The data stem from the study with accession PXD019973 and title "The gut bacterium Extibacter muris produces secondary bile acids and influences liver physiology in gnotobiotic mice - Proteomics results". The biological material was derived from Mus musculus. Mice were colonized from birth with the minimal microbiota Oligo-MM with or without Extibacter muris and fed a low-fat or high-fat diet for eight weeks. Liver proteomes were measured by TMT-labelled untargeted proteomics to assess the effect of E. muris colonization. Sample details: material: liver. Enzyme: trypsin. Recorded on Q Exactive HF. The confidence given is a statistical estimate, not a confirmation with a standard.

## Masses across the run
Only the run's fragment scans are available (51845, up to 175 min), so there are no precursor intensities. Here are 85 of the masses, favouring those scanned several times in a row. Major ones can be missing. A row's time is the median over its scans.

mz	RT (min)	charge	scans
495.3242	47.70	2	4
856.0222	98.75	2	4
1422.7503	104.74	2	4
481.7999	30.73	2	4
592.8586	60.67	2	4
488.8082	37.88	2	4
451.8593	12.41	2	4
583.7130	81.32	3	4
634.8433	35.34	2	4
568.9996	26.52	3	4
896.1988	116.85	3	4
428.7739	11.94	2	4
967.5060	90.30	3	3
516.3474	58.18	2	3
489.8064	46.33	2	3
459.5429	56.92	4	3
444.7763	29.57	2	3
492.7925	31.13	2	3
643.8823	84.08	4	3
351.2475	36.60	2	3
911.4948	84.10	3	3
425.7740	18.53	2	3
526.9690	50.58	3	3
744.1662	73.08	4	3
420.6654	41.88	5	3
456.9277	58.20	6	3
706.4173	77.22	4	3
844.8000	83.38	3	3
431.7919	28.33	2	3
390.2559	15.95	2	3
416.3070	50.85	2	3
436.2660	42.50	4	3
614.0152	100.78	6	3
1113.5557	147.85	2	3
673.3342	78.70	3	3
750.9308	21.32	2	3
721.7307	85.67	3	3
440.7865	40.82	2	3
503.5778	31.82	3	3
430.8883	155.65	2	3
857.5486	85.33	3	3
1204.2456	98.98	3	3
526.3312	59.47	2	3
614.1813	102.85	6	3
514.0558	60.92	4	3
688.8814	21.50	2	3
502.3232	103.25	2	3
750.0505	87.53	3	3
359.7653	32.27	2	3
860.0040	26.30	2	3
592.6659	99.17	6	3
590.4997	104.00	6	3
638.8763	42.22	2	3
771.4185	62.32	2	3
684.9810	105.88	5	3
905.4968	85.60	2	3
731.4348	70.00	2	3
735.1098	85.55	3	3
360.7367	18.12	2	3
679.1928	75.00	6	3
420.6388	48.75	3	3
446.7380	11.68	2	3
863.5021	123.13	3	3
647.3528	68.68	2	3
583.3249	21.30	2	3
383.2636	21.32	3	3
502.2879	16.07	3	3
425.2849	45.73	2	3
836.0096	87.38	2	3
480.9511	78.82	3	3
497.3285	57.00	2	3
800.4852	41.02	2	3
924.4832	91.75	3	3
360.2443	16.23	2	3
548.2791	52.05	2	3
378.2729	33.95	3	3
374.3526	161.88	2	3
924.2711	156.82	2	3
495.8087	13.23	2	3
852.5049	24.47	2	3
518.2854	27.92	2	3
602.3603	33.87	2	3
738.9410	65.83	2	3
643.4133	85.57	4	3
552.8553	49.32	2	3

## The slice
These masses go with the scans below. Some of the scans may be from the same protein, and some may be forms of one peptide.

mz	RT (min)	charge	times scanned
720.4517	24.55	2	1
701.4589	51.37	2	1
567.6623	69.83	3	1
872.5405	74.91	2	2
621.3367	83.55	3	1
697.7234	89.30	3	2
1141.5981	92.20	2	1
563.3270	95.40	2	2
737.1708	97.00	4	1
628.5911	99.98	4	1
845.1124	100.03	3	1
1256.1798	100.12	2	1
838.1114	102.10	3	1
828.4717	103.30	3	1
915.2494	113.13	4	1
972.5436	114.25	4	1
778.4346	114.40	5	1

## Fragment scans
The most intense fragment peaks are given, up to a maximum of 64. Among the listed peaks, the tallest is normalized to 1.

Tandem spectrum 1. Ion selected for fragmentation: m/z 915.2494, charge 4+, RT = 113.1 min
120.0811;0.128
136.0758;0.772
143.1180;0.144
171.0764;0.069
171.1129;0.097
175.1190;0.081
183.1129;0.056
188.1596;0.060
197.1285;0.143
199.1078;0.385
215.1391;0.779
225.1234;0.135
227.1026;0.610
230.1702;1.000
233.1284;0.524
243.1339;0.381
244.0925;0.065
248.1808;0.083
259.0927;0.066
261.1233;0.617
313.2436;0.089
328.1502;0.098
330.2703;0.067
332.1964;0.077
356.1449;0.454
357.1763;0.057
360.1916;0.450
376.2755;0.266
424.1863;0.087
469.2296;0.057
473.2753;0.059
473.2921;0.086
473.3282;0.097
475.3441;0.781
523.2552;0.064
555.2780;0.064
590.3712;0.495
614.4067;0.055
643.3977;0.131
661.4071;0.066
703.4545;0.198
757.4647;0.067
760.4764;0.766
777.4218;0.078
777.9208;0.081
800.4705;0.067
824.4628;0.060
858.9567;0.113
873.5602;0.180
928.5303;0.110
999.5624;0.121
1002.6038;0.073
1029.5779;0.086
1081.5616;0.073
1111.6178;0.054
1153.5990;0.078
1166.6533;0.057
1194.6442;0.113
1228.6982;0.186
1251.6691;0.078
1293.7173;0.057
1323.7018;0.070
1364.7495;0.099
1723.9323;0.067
Candidate: EIYPYVIQELRPTLNELGISTPEELGLDK(+229.16)V, strong
Fragment matches: Y immonium 136.08, a2 215.14, b2-18 225.12, cleaved tag 230.17, b2 243.13, int. TPE 328.15, int. PEE 356.14, int. LNE 357.18, int. PYV 360.19, int. YPY 424.19, int. PEEL 469.23, int. PYVI 473.28, y2 475.34, int. YPYV 523.26, int. PTLNE 555.28, y3 590.37, int. GLDK(+229.16) 643.40, y4 703.45, y5 760.48, y6 873.56, y7 1002.60, y9 1228.70

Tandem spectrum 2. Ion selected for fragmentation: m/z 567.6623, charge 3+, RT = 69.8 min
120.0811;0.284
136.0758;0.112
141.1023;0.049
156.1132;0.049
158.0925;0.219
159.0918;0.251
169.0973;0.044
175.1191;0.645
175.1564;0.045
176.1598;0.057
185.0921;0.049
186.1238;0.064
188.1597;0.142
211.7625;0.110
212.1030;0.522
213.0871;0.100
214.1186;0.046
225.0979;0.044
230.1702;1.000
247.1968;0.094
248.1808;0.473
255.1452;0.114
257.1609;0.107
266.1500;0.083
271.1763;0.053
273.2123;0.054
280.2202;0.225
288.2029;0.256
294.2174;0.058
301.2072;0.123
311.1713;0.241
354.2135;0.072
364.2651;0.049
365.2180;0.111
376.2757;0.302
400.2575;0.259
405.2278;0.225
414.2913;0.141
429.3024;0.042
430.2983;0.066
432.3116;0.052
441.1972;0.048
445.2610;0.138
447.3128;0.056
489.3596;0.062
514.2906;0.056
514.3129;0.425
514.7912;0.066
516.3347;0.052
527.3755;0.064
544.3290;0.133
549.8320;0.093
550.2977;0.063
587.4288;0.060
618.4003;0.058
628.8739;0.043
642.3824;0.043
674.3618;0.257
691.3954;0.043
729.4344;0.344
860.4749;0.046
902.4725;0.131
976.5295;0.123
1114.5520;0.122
Candidate: (+229.16)-K(+229.16)PDIDAWELR, very strong
Fragment matches: y1-17 158.09, W immonium 159.09, y1 175.12, cleaved tag 230.17, y2-17 271.18, y2 288.20, b1(2+) 294.22, b3(2+) 400.26, int. PDID 441.20, b5(2+) 514.31, b6(2+) 549.83, b1 587.43, y5 674.36, y7 902.47, y9 1114.55

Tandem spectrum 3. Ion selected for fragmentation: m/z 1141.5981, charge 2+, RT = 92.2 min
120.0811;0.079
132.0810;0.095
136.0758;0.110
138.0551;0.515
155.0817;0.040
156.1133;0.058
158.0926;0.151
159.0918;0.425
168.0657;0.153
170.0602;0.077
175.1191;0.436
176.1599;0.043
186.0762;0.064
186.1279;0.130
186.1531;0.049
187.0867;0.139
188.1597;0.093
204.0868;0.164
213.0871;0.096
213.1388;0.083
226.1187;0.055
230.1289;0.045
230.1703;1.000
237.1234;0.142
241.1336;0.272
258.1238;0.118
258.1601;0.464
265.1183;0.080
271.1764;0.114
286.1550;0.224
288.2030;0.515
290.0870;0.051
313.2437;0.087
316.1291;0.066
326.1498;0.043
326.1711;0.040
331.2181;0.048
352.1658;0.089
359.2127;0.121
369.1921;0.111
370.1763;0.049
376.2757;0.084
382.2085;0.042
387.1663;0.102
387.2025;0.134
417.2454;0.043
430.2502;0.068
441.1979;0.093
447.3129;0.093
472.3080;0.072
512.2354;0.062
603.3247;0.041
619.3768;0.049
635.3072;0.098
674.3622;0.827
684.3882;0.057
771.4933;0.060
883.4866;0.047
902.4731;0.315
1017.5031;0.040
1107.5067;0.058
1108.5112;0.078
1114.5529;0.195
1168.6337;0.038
Relative to scan 2, the neutral mass is about 581.22 Da heavier. Recurring here: scan 2's y1, y2, y5, y7 and y9. Moved by the same mass: that scan's b1 to 1168.63 (b7 here).
Candidate: WVTYFNK(+229.16)PDIDAWELR, very strong
Fragment matches: F immonium 120.08, Y immonium 136.08, y1-17 158.09, W immonium 159.09, y1 175.12, int. PD 213.09, int. AW-28 230.13, cleaved tag 230.17, int. TY-28 237.12, int. AW 258.12, a2 258.16, int. TY 265.12, y2-17 271.18, b2 286.16, y2 288.20, int. WE 316.13, int. PDI 326.17, b3-18 369.19, int. AWE 387.17, b3 387.20, y3 417.25, int. PDID 441.20, int. NK(+229.16) 472.31, int. PDIDA 512.24, y4 603.32, int. FNK(+229.16) 619.38, y5 674.36, int. NK(+229.16)PD 684.39, y7 902.47, y8 1017.50, y9 1114.55, b7 1168.63

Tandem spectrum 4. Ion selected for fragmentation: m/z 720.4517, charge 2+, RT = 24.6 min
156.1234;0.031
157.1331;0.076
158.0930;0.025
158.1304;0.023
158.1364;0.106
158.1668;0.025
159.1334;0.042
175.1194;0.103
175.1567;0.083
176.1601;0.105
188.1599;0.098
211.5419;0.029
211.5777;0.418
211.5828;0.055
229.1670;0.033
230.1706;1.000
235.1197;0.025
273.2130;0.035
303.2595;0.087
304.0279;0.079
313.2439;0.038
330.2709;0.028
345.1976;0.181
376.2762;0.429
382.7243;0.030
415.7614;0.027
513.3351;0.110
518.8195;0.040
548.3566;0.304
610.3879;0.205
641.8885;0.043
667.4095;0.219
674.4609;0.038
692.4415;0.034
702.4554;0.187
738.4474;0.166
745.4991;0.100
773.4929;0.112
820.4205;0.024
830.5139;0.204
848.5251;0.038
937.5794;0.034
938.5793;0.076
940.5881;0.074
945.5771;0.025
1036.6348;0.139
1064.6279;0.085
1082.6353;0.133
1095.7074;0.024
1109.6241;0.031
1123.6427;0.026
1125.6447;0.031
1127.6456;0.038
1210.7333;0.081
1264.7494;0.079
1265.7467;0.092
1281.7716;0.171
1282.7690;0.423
Candidate: (+229.16)-DK(+229.16)AGPHK(+229.16), very strong
Fragment matches: cleaved tag 230.17, b1 345.20, y1 376.28, b4(2+) 415.76, y2 513.34, y6(2+) 548.36, y3 610.39, y4 667.41, a2 674.46, b2 702.46, y5 738.45, a3 745.50, b3 773.49, b4 830.51, a6 1036.63, b6 1064.63, y6 1095.71

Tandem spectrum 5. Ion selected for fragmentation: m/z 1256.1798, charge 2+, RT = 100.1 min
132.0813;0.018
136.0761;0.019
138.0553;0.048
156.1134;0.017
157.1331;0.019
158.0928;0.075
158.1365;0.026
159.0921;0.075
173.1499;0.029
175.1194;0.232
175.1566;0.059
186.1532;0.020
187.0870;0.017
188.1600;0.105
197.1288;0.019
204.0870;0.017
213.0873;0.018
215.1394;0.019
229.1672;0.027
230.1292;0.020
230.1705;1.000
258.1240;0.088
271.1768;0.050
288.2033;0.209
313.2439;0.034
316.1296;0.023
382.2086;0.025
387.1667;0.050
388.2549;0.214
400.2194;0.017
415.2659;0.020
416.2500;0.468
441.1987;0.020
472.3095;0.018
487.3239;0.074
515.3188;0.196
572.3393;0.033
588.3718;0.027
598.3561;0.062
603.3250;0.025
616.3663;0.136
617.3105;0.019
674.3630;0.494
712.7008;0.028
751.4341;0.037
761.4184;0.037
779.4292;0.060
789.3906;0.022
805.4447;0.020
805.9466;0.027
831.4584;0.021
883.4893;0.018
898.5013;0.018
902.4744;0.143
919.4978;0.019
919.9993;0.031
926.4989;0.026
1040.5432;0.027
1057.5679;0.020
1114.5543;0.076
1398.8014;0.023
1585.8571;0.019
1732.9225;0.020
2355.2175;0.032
Against scan 3, this peptide measures about 229.16 Da heavier. Shared peaks include that scan's y1, y2, y4, y5, y7 and y9. Moved by the same mass: scan 3's b2 to 515.32, b3 to 616.37.
Candidate: (+229.16)-WVTYFNK(+229.16)PDIDAWELR, very strong
Fragment matches: Y immonium 136.08, y1-17 158.09, W immonium 159.09, y1 175.12, int. PD 213.09, int. AW-28 230.13, cleaved tag 230.17, int. AW 258.12, y2-17 271.18, y2 288.20, int. WE 316.13, int. AWE 387.17, a1 388.25, y3-17 400.22, b1 416.25, int. PDID 441.20, int. NK(+229.16) 472.31, a2 487.32, b2 515.32, a3 588.37, b3-18 598.36, y4 603.33, b3 616.37, y5 674.36, a4 751.43, b4-18 761.42, b4 779.43, y6 789.39, b9(2+) 805.44, b9(2+) M+1 805.95, a5 898.50, y7 902.47, b11(2+) 919.50, b11(2+) M+1 920.00, b5 926.50, b6 1040.54, y9 1114.55, y11 1585.86, y12 1732.92

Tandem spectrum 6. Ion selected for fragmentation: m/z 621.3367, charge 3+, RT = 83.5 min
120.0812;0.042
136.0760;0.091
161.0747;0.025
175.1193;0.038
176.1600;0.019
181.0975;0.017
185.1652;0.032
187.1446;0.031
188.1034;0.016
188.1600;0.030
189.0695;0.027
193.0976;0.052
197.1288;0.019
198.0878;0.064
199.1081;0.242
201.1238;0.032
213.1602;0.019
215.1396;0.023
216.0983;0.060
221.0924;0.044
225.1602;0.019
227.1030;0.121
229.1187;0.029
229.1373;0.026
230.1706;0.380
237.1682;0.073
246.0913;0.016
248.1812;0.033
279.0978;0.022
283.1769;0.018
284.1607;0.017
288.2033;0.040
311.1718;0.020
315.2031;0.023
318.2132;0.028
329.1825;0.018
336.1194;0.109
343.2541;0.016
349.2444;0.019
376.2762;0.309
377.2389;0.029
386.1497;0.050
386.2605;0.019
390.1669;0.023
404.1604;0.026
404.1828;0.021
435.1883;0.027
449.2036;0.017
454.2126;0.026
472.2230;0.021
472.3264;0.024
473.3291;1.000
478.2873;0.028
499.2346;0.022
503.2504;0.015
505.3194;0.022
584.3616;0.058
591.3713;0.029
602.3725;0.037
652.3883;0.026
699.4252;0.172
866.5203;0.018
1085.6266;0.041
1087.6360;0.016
Candidate: GMNTLVGYDLVPEPK(+229.16), strong
Fragment matches: Y immonium 136.08, a2 161.07, int. LV-28 185.17, int. TL-28 187.14, int. NT-28 188.10, b2 189.07, int. GY-28 193.10, int. VP 197.13, int. NT-18 198.09, int. PE-28 199.11, int. DL-28 201.12, int. LV 213.16, int. TL 215.14, int. NT 216.10, int. GY 221.09, int. PE 227.10, int. DL 229.12, cleaved tag 230.17, y2(2+) 237.17, int. MN 246.09, int. YD 279.10, int. NTL-18 311.17, int. NTL 329.18, int. GYD 336.12, y1 376.28, b4-18 386.15, b4 404.16, int. VGYD 435.19, int. GYDL 449.20, y2 473.33, b5-18 499.23, y3-18 584.36, y3 602.37, y4 699.43

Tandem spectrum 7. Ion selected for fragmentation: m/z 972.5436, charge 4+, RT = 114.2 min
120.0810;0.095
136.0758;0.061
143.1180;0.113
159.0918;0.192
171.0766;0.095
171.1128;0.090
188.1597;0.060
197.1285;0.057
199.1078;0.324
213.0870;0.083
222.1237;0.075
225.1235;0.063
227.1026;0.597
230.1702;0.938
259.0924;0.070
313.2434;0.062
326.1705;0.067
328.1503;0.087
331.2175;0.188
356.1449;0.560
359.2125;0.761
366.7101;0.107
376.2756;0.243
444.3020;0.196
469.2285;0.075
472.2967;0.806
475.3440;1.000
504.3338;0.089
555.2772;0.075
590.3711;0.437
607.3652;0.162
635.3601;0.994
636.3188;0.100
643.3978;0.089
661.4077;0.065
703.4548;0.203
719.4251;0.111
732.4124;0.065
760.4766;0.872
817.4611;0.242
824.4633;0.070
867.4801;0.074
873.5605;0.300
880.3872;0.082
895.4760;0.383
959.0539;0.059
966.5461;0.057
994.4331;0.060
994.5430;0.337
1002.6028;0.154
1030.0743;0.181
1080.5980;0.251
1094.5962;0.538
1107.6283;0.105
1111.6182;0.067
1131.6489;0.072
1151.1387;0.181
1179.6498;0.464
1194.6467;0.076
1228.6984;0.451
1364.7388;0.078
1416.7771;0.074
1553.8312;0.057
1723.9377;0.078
Against scan 1, this peptide measures about 229.18 Da heavier. Recurring here: that scan's y2, y3, y4, y5, y6, y7 and y9.
Candidate: (+229.16)-EIYPYVIQELRPTLNELGISTPEELGLDK(+229.16)V, very strong
Fragment matches: Y immonium 136.08, int. LG-28 143.12, int. LG 171.11, int. PT 199.11, int. PE 227.10, cleaved tag 230.17, int. EE 259.09, int. TPE 328.15, a1 331.22, int. PEE 356.14, b1 359.21, a2 444.30, int. PEEL 469.23, b2 472.30, y2 475.34, int. PTLNE 555.28, y3 590.37, a3 607.37, b3 635.36, int. GLDK(+229.16) 643.40, y4 703.45, b4 732.41, y5 760.48, b11(2+) 817.46, a5 867.48, y6 873.56, b5 895.48, a6 966.55, b6 994.54, y7 1002.60, b15(2+) 1030.07, b16(2+) 1094.60, b7 1107.63, y8 1131.65, b17(2+) 1151.14, b18(2+) 1179.65, y9 1228.70, b9 1364.74, y11 1416.78

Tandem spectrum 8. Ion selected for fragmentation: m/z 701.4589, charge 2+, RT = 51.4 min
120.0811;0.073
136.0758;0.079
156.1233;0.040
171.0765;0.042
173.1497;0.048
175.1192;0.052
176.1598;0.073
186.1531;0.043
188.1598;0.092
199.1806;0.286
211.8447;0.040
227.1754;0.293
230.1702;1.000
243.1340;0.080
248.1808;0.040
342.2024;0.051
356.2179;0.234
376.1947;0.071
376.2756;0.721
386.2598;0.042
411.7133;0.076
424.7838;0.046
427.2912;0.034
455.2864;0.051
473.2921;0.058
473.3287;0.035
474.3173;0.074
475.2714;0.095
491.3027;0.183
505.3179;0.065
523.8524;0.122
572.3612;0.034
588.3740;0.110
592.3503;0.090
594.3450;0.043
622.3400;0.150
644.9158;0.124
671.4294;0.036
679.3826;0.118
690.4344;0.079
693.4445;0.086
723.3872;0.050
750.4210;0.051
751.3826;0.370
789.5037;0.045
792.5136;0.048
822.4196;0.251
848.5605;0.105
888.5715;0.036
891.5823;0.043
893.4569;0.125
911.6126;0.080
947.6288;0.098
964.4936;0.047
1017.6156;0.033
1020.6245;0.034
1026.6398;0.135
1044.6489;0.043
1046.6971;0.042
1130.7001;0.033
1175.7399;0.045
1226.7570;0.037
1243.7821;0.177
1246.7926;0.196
Candidate: ILEVVK(+229.16)DK(+229.16), very strong
Fragment matches: a2 199.18, b2 227.18, cleaved tag 230.17, int. LEV 342.20, b3 356.22, y1 376.28, a4 427.29, b4 455.29, y2-18 473.29, y4(2+) 474.32, y2 491.30, y5(2+) 523.85, int. VK(+229.16)D 572.36, y6(2+) 588.37, y7(2+) 644.92, int. VVK(+229.16)D 671.43, y3 848.56, b6 911.61, y4 947.63, b7 1026.64, y5 1046.70, y6 1175.74

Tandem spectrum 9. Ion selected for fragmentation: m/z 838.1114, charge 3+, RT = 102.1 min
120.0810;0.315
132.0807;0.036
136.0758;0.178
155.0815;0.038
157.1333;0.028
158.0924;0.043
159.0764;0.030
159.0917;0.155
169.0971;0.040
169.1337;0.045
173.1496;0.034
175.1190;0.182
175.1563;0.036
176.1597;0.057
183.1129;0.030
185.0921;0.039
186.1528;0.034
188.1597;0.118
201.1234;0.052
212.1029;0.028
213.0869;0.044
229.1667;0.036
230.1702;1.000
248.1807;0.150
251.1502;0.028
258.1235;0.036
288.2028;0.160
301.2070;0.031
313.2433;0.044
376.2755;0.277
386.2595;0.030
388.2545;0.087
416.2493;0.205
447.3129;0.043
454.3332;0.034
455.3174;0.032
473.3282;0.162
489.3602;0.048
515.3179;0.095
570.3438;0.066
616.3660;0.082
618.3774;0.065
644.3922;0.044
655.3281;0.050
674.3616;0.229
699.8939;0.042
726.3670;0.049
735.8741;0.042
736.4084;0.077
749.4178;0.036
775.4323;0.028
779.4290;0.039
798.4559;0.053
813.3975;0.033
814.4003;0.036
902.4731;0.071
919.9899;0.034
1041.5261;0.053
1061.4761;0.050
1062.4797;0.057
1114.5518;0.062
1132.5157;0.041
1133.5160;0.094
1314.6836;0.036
Relative to scan 5, this peptide measures about 0.97 Da heavier. Recurring here: scan 5's b2, b3, b4, y1, y2, y5, y7 and y9. Moved by the same mass, divided by the ion's charge: scan 5's b6 to 1041.53, b11(2+) to 919.99.
Candidate: (+229.16)-WVTYFN(+0.98)K(+229.16)PDIDAWELR, very strong
Fragment matches: F immonium 120.08, Y immonium 136.08, y1-17 158.09, W immonium 159.09, y1 175.12, cleaved tag 230.17, y2 288.20, a1 388.25, b1 416.25, b2 515.32, int. N(+0.98)K(+229.16)P 570.34, b3 616.37, y5 674.36, b7(2+) 699.89, y10(2+) 736.41, b4 779.43, y7 902.47, b11(2+) 919.99, b6 1041.53, y9 1114.55

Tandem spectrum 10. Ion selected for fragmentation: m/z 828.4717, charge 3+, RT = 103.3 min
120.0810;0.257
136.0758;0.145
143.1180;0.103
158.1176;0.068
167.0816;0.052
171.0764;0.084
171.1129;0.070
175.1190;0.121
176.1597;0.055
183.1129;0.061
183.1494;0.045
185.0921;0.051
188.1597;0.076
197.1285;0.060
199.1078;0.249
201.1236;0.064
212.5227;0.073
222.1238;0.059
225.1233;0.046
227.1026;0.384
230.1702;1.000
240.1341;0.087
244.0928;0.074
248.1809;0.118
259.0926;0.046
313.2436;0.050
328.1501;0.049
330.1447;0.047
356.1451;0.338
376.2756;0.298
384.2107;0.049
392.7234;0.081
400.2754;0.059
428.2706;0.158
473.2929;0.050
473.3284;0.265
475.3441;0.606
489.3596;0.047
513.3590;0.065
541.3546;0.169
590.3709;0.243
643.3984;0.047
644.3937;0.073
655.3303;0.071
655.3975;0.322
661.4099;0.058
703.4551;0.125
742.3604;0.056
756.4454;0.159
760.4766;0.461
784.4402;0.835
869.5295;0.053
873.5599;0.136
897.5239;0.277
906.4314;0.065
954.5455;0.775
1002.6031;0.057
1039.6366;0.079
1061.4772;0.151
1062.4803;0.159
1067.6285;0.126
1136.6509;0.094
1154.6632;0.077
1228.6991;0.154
Against scan 1, the neutral mass is about 1174.58 Da lighter. The peaks in common include that scan's y2, y3, y4, y5, y6, y7 and y9.
Candidate: (+229.16)-PTLNELGISTPEELGLDK(+229.16)V, very strong
Fragment matches: int. LG-28 143.12, int. LG 171.11, int. IS-18 183.11, int. TP 199.11, int. IS 201.12, int. PE 227.10, cleaved tag 230.17, int. NE 244.09, int. EE 259.09, int. TPE 328.15, int. PEE 356.15, a2 400.28, b2 428.27, int. DK(+229.16) 473.29, y2 475.34, a3 513.36, b3 541.35, y3 590.37, int. GLDK(+229.16) 643.40, b4 655.40, y4 703.46, a5 756.45, y5 760.48, b5 784.44, a6 869.53, y6 873.56, b6 897.52, b7 954.55, y7 1002.60, a8 1039.64, b8 1067.63, b9-18 1136.65, b9 1154.66, y9 1228.70

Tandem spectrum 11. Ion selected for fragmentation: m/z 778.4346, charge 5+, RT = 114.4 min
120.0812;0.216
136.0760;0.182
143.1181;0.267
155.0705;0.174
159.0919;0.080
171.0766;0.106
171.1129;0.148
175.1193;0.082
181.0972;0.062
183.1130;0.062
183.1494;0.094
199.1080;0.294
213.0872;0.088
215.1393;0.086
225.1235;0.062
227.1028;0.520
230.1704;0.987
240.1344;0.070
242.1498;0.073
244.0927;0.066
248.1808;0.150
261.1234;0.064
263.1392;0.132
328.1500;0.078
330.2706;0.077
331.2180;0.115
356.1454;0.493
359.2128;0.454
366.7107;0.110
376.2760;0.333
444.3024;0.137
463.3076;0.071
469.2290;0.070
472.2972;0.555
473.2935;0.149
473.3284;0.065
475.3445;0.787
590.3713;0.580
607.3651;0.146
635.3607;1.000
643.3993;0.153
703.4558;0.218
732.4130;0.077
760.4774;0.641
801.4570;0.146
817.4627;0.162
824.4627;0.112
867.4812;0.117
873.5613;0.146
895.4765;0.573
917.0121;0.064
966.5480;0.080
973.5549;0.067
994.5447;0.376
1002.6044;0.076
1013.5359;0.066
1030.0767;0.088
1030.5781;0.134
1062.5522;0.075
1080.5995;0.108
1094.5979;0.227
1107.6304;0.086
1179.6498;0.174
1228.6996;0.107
Candidate: (+229.16)-EIYPYVIQELRPTLNELGISTPEELGLDK(+229.16)V at M+1, very strong
Fragment matches: Y immonium 136.08, int. LG-28 143.12, int. LG 171.11, int. PT-18 181.10, int. PT 199.11, int. TL 215.14, int. PE 227.10, cleaved tag 230.17, int. IQ 242.15, int. NE 244.09, int. YP 261.12, int. YV 263.14, int. TPE 328.15, a1 331.22, int. PEE 356.15, b1 359.21, a2 444.30, int. PEEL 469.23, b2 472.30, int. DK(+229.16) 473.29, y2 475.34, y3 590.37, a3 607.37, b3 635.36, int. GLDK(+229.16) 643.40, y4 703.46, b4 732.41, y5 760.48, b11(2+) 817.46, a5 867.48, y6 873.56, b5 895.48, a6 966.55, b6 994.54, y7 1002.60, b15(2+) 1030.08, b15(2+) M+1 1030.58, b16(2+) 1094.60, b7 1107.63, b18(2+) 1179.65, y9 1228.70

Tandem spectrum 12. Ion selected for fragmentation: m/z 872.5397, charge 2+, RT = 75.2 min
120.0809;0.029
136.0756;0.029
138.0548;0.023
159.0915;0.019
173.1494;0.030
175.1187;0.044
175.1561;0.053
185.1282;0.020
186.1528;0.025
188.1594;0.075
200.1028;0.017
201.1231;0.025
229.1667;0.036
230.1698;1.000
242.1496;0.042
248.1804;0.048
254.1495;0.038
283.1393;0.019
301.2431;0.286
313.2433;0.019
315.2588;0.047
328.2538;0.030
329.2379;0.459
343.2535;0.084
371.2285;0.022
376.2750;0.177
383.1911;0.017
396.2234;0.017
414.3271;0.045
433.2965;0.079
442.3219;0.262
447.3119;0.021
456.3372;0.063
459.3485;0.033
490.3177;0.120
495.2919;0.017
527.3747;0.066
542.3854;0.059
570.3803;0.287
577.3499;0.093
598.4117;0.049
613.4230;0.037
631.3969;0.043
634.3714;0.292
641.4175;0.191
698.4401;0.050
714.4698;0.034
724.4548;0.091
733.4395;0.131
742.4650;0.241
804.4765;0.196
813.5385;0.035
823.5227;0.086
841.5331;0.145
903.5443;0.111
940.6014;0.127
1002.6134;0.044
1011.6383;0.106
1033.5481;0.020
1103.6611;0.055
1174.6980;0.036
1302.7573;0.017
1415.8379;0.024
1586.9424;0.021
Candidate: (+229.16)-VLQATVVAVGSGGK(+229.16), very strong
Fragment matches: int. QA 200.10, int. TV 201.12, cleaved tag 230.17, int. LQ 242.15, a1 301.24, b1 329.24, int. ATVV 371.23, y1 376.28, a2 414.33, y2 433.30, b2 442.32, y3 490.32, a3 542.39, b3 570.38, y4 577.35, a4 613.42, y5 634.37, b4 641.42, a5 714.47, b5-18 724.45, y6 733.44, b5 742.47, y7 804.48, a6 813.54, b6-18 823.52, b6 841.53, y8 903.54, b7 940.60, y9 1002.61, b8 1011.64, y10 1103.66, y11 1174.70, y12 1302.76, y13 1415.84

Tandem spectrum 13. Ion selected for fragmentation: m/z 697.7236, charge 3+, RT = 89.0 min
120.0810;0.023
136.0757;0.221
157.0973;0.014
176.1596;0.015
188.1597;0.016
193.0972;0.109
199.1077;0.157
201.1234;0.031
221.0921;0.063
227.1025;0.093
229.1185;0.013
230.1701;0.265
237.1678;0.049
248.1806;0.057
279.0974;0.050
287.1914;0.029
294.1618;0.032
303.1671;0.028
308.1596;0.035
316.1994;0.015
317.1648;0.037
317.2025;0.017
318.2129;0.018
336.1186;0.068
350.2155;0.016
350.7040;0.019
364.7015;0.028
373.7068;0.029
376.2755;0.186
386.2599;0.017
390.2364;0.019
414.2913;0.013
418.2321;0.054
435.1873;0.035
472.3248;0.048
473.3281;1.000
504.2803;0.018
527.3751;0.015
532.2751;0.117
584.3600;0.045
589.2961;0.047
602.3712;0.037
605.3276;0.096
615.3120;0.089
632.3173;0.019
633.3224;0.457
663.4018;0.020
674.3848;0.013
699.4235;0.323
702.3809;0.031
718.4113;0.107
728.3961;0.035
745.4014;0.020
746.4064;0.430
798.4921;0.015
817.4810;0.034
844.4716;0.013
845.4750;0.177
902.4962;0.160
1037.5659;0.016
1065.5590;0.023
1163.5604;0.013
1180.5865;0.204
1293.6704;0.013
Against scan 6, the neutral mass is about 229.16 Da heavier. Recurring here: scan 6's y1, y2, y2(2+), y3 and y4. Moved by the same mass: scan 6's b2 to 418.23, b4 to 633.32.
Candidate: (+229.16)-GMNTLVGYDLVPEPK(+229.16), very strong
Fragment matches: Y immonium 136.08, int. VG 157.10, int. GY-28 193.10, int. PE-28 199.11, int. DL-28 201.12, int. GY 221.09, int. PE 227.10, int. DL 229.12, cleaved tag 230.17, y2(2+) 237.17, int. YD 279.10, b1 287.19, int. GYD 336.12, y4(2+) 350.22, y1 376.28, a2 390.24, b2 418.23, int. VGYD 435.19, y2 473.33, a3 504.28, b3 532.28, y3-18 584.36, y3 602.37, a4 605.33, b4-18 615.31, b4 633.32, y4 699.42, a5 718.41, b5-18 728.40, b5 746.41, y5 798.49, a6 817.48, b6 845.48, b7 902.50, a8 1037.57, b8 1065.56, b9-17 1163.56, b9 1180.59, b10 1293.67

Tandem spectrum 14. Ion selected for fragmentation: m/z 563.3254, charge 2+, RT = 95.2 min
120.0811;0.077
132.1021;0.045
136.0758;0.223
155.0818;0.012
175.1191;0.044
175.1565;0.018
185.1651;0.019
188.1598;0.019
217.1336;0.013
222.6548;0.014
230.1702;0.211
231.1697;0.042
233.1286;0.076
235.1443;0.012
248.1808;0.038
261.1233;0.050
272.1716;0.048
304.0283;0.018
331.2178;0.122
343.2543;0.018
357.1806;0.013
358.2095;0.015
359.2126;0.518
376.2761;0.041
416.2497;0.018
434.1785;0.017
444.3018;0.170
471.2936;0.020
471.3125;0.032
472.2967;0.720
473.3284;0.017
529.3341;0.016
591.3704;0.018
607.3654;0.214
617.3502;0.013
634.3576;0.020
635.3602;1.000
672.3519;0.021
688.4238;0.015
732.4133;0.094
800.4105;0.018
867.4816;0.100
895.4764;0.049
Against scan 7, the neutral mass is about 2761.51 Da lighter. The peaks in common include scan 7's b1, b2, b3, b4 and b5.
Candidate: (+229.16)-EIYPYVI, very strong
Fragment matches: y1 132.10, Y immonium 136.08, cleaved tag 230.17, y2 231.17, int. YP-28 233.13, int. YP 261.12, a1 331.22, b1 359.21, a2 444.30, b2 472.30, a3 607.37, b3-18 617.35, b3 635.36, b4 732.41, a5 867.48, b5 895.48

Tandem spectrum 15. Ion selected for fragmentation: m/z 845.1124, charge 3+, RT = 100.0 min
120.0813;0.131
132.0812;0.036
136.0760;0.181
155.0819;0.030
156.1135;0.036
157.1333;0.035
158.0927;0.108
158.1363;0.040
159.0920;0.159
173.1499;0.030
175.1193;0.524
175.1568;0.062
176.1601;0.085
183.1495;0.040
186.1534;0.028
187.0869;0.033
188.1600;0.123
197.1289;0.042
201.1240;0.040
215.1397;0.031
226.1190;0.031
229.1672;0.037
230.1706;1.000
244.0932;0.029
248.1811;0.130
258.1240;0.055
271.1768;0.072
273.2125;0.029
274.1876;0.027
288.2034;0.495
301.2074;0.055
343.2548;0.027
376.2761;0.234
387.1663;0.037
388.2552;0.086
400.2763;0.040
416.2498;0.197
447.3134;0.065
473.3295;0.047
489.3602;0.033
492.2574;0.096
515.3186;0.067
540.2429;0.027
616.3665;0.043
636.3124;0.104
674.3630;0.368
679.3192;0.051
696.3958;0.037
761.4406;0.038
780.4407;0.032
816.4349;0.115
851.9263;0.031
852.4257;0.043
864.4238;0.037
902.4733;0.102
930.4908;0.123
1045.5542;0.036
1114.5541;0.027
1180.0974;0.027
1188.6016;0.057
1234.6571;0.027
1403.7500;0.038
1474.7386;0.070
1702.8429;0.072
Candidate: (+229.16)-WVTYFNK(+229.16)PDIDAWELR + a sodium ion in place of a proton (+21.982 Da) (site open), weak
Fragment matches: F immonium 120.08, Y immonium 136.08, y1-17 158.09, W immonium 159.09, y1 175.12, int. VT 201.12, cleaved tag 230.17, int. AW 258.12, y2-17 271.18, y2 288.20, int. AWE 387.17, a1 388.26, b1 416.25, b2 515.32, b3 616.37, y5 674.36, b9(2+) 816.43, y7 902.47, b11(2+) 930.49

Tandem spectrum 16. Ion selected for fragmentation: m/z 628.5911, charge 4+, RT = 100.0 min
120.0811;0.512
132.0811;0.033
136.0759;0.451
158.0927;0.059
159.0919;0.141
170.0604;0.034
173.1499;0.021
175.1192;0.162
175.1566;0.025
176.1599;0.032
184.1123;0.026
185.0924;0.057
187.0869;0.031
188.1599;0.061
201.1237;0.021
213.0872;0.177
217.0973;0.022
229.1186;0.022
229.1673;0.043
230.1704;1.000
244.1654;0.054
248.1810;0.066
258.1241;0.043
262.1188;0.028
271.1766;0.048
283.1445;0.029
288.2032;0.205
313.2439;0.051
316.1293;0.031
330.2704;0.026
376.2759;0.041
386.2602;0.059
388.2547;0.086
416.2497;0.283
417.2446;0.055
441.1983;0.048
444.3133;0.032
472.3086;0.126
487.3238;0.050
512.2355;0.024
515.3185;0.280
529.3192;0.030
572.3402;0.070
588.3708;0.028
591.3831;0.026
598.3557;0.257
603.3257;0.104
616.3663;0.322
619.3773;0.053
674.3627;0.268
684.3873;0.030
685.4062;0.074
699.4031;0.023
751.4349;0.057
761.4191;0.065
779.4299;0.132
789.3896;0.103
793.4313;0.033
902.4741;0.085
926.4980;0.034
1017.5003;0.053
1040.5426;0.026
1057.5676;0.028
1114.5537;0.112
The same neutral mass as scan 5, at another charge and at about the same time. Recurring here: scan 5's b6, y1, y2, y4, y5, y6, y7 and y9.
Candidate: (+229.16)-WVTYFNK(+229.16)PDIDAWELR, very strong
Fragment matches: F immonium 120.08, Y immonium 136.08, y1-17 158.09, W immonium 159.09, y1 175.12, int. PD-28 185.09, int. VT 201.12, int. PD 213.09, int. DI 229.12, cleaved tag 230.17, int. AW 258.12, int. FN 262.12, y2-17 271.18, y2 288.20, int. WE 316.13, a1 388.25, b1 416.25, y3 417.24, int. PDID 441.20, int. NK(+229.16)-28 444.31, int. NK(+229.16) 472.31, a2 487.32, int. PDIDA 512.24, b2 515.32, a3 588.37, b3-18 598.36, y4 603.33, b3 616.37, int. FNK(+229.16) 619.38, y5 674.36, int. NK(+229.16)PD 684.39, b7(2+) 699.40, a4 751.43, b4-18 761.42, b4 779.43, y6 789.39, y11(2+) 793.43, y7 902.47, b5 926.50, y8 1017.50, b6 1040.54, y9 1114.55

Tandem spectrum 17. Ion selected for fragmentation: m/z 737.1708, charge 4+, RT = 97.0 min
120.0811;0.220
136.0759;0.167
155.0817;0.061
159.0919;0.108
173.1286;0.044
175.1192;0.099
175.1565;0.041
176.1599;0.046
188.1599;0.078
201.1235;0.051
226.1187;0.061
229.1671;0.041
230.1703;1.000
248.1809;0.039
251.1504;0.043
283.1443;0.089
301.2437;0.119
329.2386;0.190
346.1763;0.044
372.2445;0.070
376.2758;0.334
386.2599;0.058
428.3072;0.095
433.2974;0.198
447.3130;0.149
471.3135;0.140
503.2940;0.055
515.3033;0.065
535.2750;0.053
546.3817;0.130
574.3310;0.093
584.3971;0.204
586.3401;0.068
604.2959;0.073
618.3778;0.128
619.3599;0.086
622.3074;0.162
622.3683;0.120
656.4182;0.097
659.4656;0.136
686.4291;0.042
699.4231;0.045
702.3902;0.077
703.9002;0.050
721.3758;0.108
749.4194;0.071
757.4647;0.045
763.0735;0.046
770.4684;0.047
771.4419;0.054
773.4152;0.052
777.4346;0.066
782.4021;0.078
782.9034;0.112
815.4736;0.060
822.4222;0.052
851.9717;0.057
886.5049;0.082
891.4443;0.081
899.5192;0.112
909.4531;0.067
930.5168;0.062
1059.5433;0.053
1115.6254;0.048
Candidate: (+229.16)-VVLDDK(+229.16)DYFLFRDSDILGK(+229.16), very strong
Fragment matches: F immonium 120.08, Y immonium 136.08, cleaved tag 230.17, a1 301.24, b1 329.24, y1 376.28, b2 428.31, y2 433.30, y3 546.38, b7(2+) 622.37, b4 656.42, y4 659.47, b8(2+) 703.90, y5-17 757.46, b15(3+) 763.07, b5 771.44, b9(2+) 777.43, y12(2+) 851.97, y8-17 1115.63

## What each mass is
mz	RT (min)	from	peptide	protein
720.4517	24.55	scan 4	(+229.16)-DK(+229.16)AGPHK(+229.16)	Cox5a
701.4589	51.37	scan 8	ILEVVK(+229.16)DK(+229.16)	Cox5a
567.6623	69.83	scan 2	(+229.16)-K(+229.16)PDIDAWELR	Cox5a
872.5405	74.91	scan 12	(+229.16)-VLQATVVAVGSGGK(+229.16)	Hspe1
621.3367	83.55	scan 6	GMNTLVGYDLVPEPK(+229.16)	Cox5a
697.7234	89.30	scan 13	(+229.16)-GMNTLVGYDLVPEPK(+229.16)	Cox5a
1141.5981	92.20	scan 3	WVTYFNK(+229.16)PDIDAWELR	Cox5a
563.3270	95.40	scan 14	(+229.16)-EIYPYVI	Cox5a
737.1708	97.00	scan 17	(+229.16)-VVLDDK(+229.16)DYFLFRDSDILGK(+229.16)	Hspe1
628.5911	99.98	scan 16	(+229.16)-WVTYFNK(+229.16)PDIDAWELR	Cox5a
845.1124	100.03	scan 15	(+229.16)-WVTYFNK(+229.16)PDIDAWELR and a sodium ion in place of a proton (+21.982 Da), position not fixed by the fragments (only a guess)	Cox5a, if the peptide is right
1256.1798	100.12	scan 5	(+229.16)-WVTYFNK(+229.16)PDIDAWELR	Cox5a
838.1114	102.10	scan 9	(+229.16)-WVTYFN(+0.98)K(+229.16)PDIDAWELR	Cox5a
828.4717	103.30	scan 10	(+229.16)-PTLNELGISTPEELGLDK(+229.16)V	Cox5a
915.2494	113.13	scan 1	EIYPYVIQELRPTLNELGISTPEELGLDK(+229.16)V	Cox5a
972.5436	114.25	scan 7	(+229.16)-EIYPYVIQELRPTLNELGISTPEELGLDK(+229.16)V	Cox5a
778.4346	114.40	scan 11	(+229.16)-EIYPYVIQELRPTLNELGISTPEELGLDK(+229.16)V at M+1	Cox5a

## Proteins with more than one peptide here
- Scans 1, 2, 3, 4, 5, 6, 7, 8, 9, 10, 11, 13, 14 and 16: 8 peptides of Cytochrome c oxidase subunit 5A, mitochondrial (Cox5a, P12787). These scans cover residues 52-67, 69-83 and 104-146 of its 146 residues. Scan 15 may belong here too.
- Scans 12 and 17: 2 peptides of 10 kDa heat shock protein, mitochondrial (Hspe1, Q64433). These scans cover residues 41-54 and 81-99 of its 102 residues.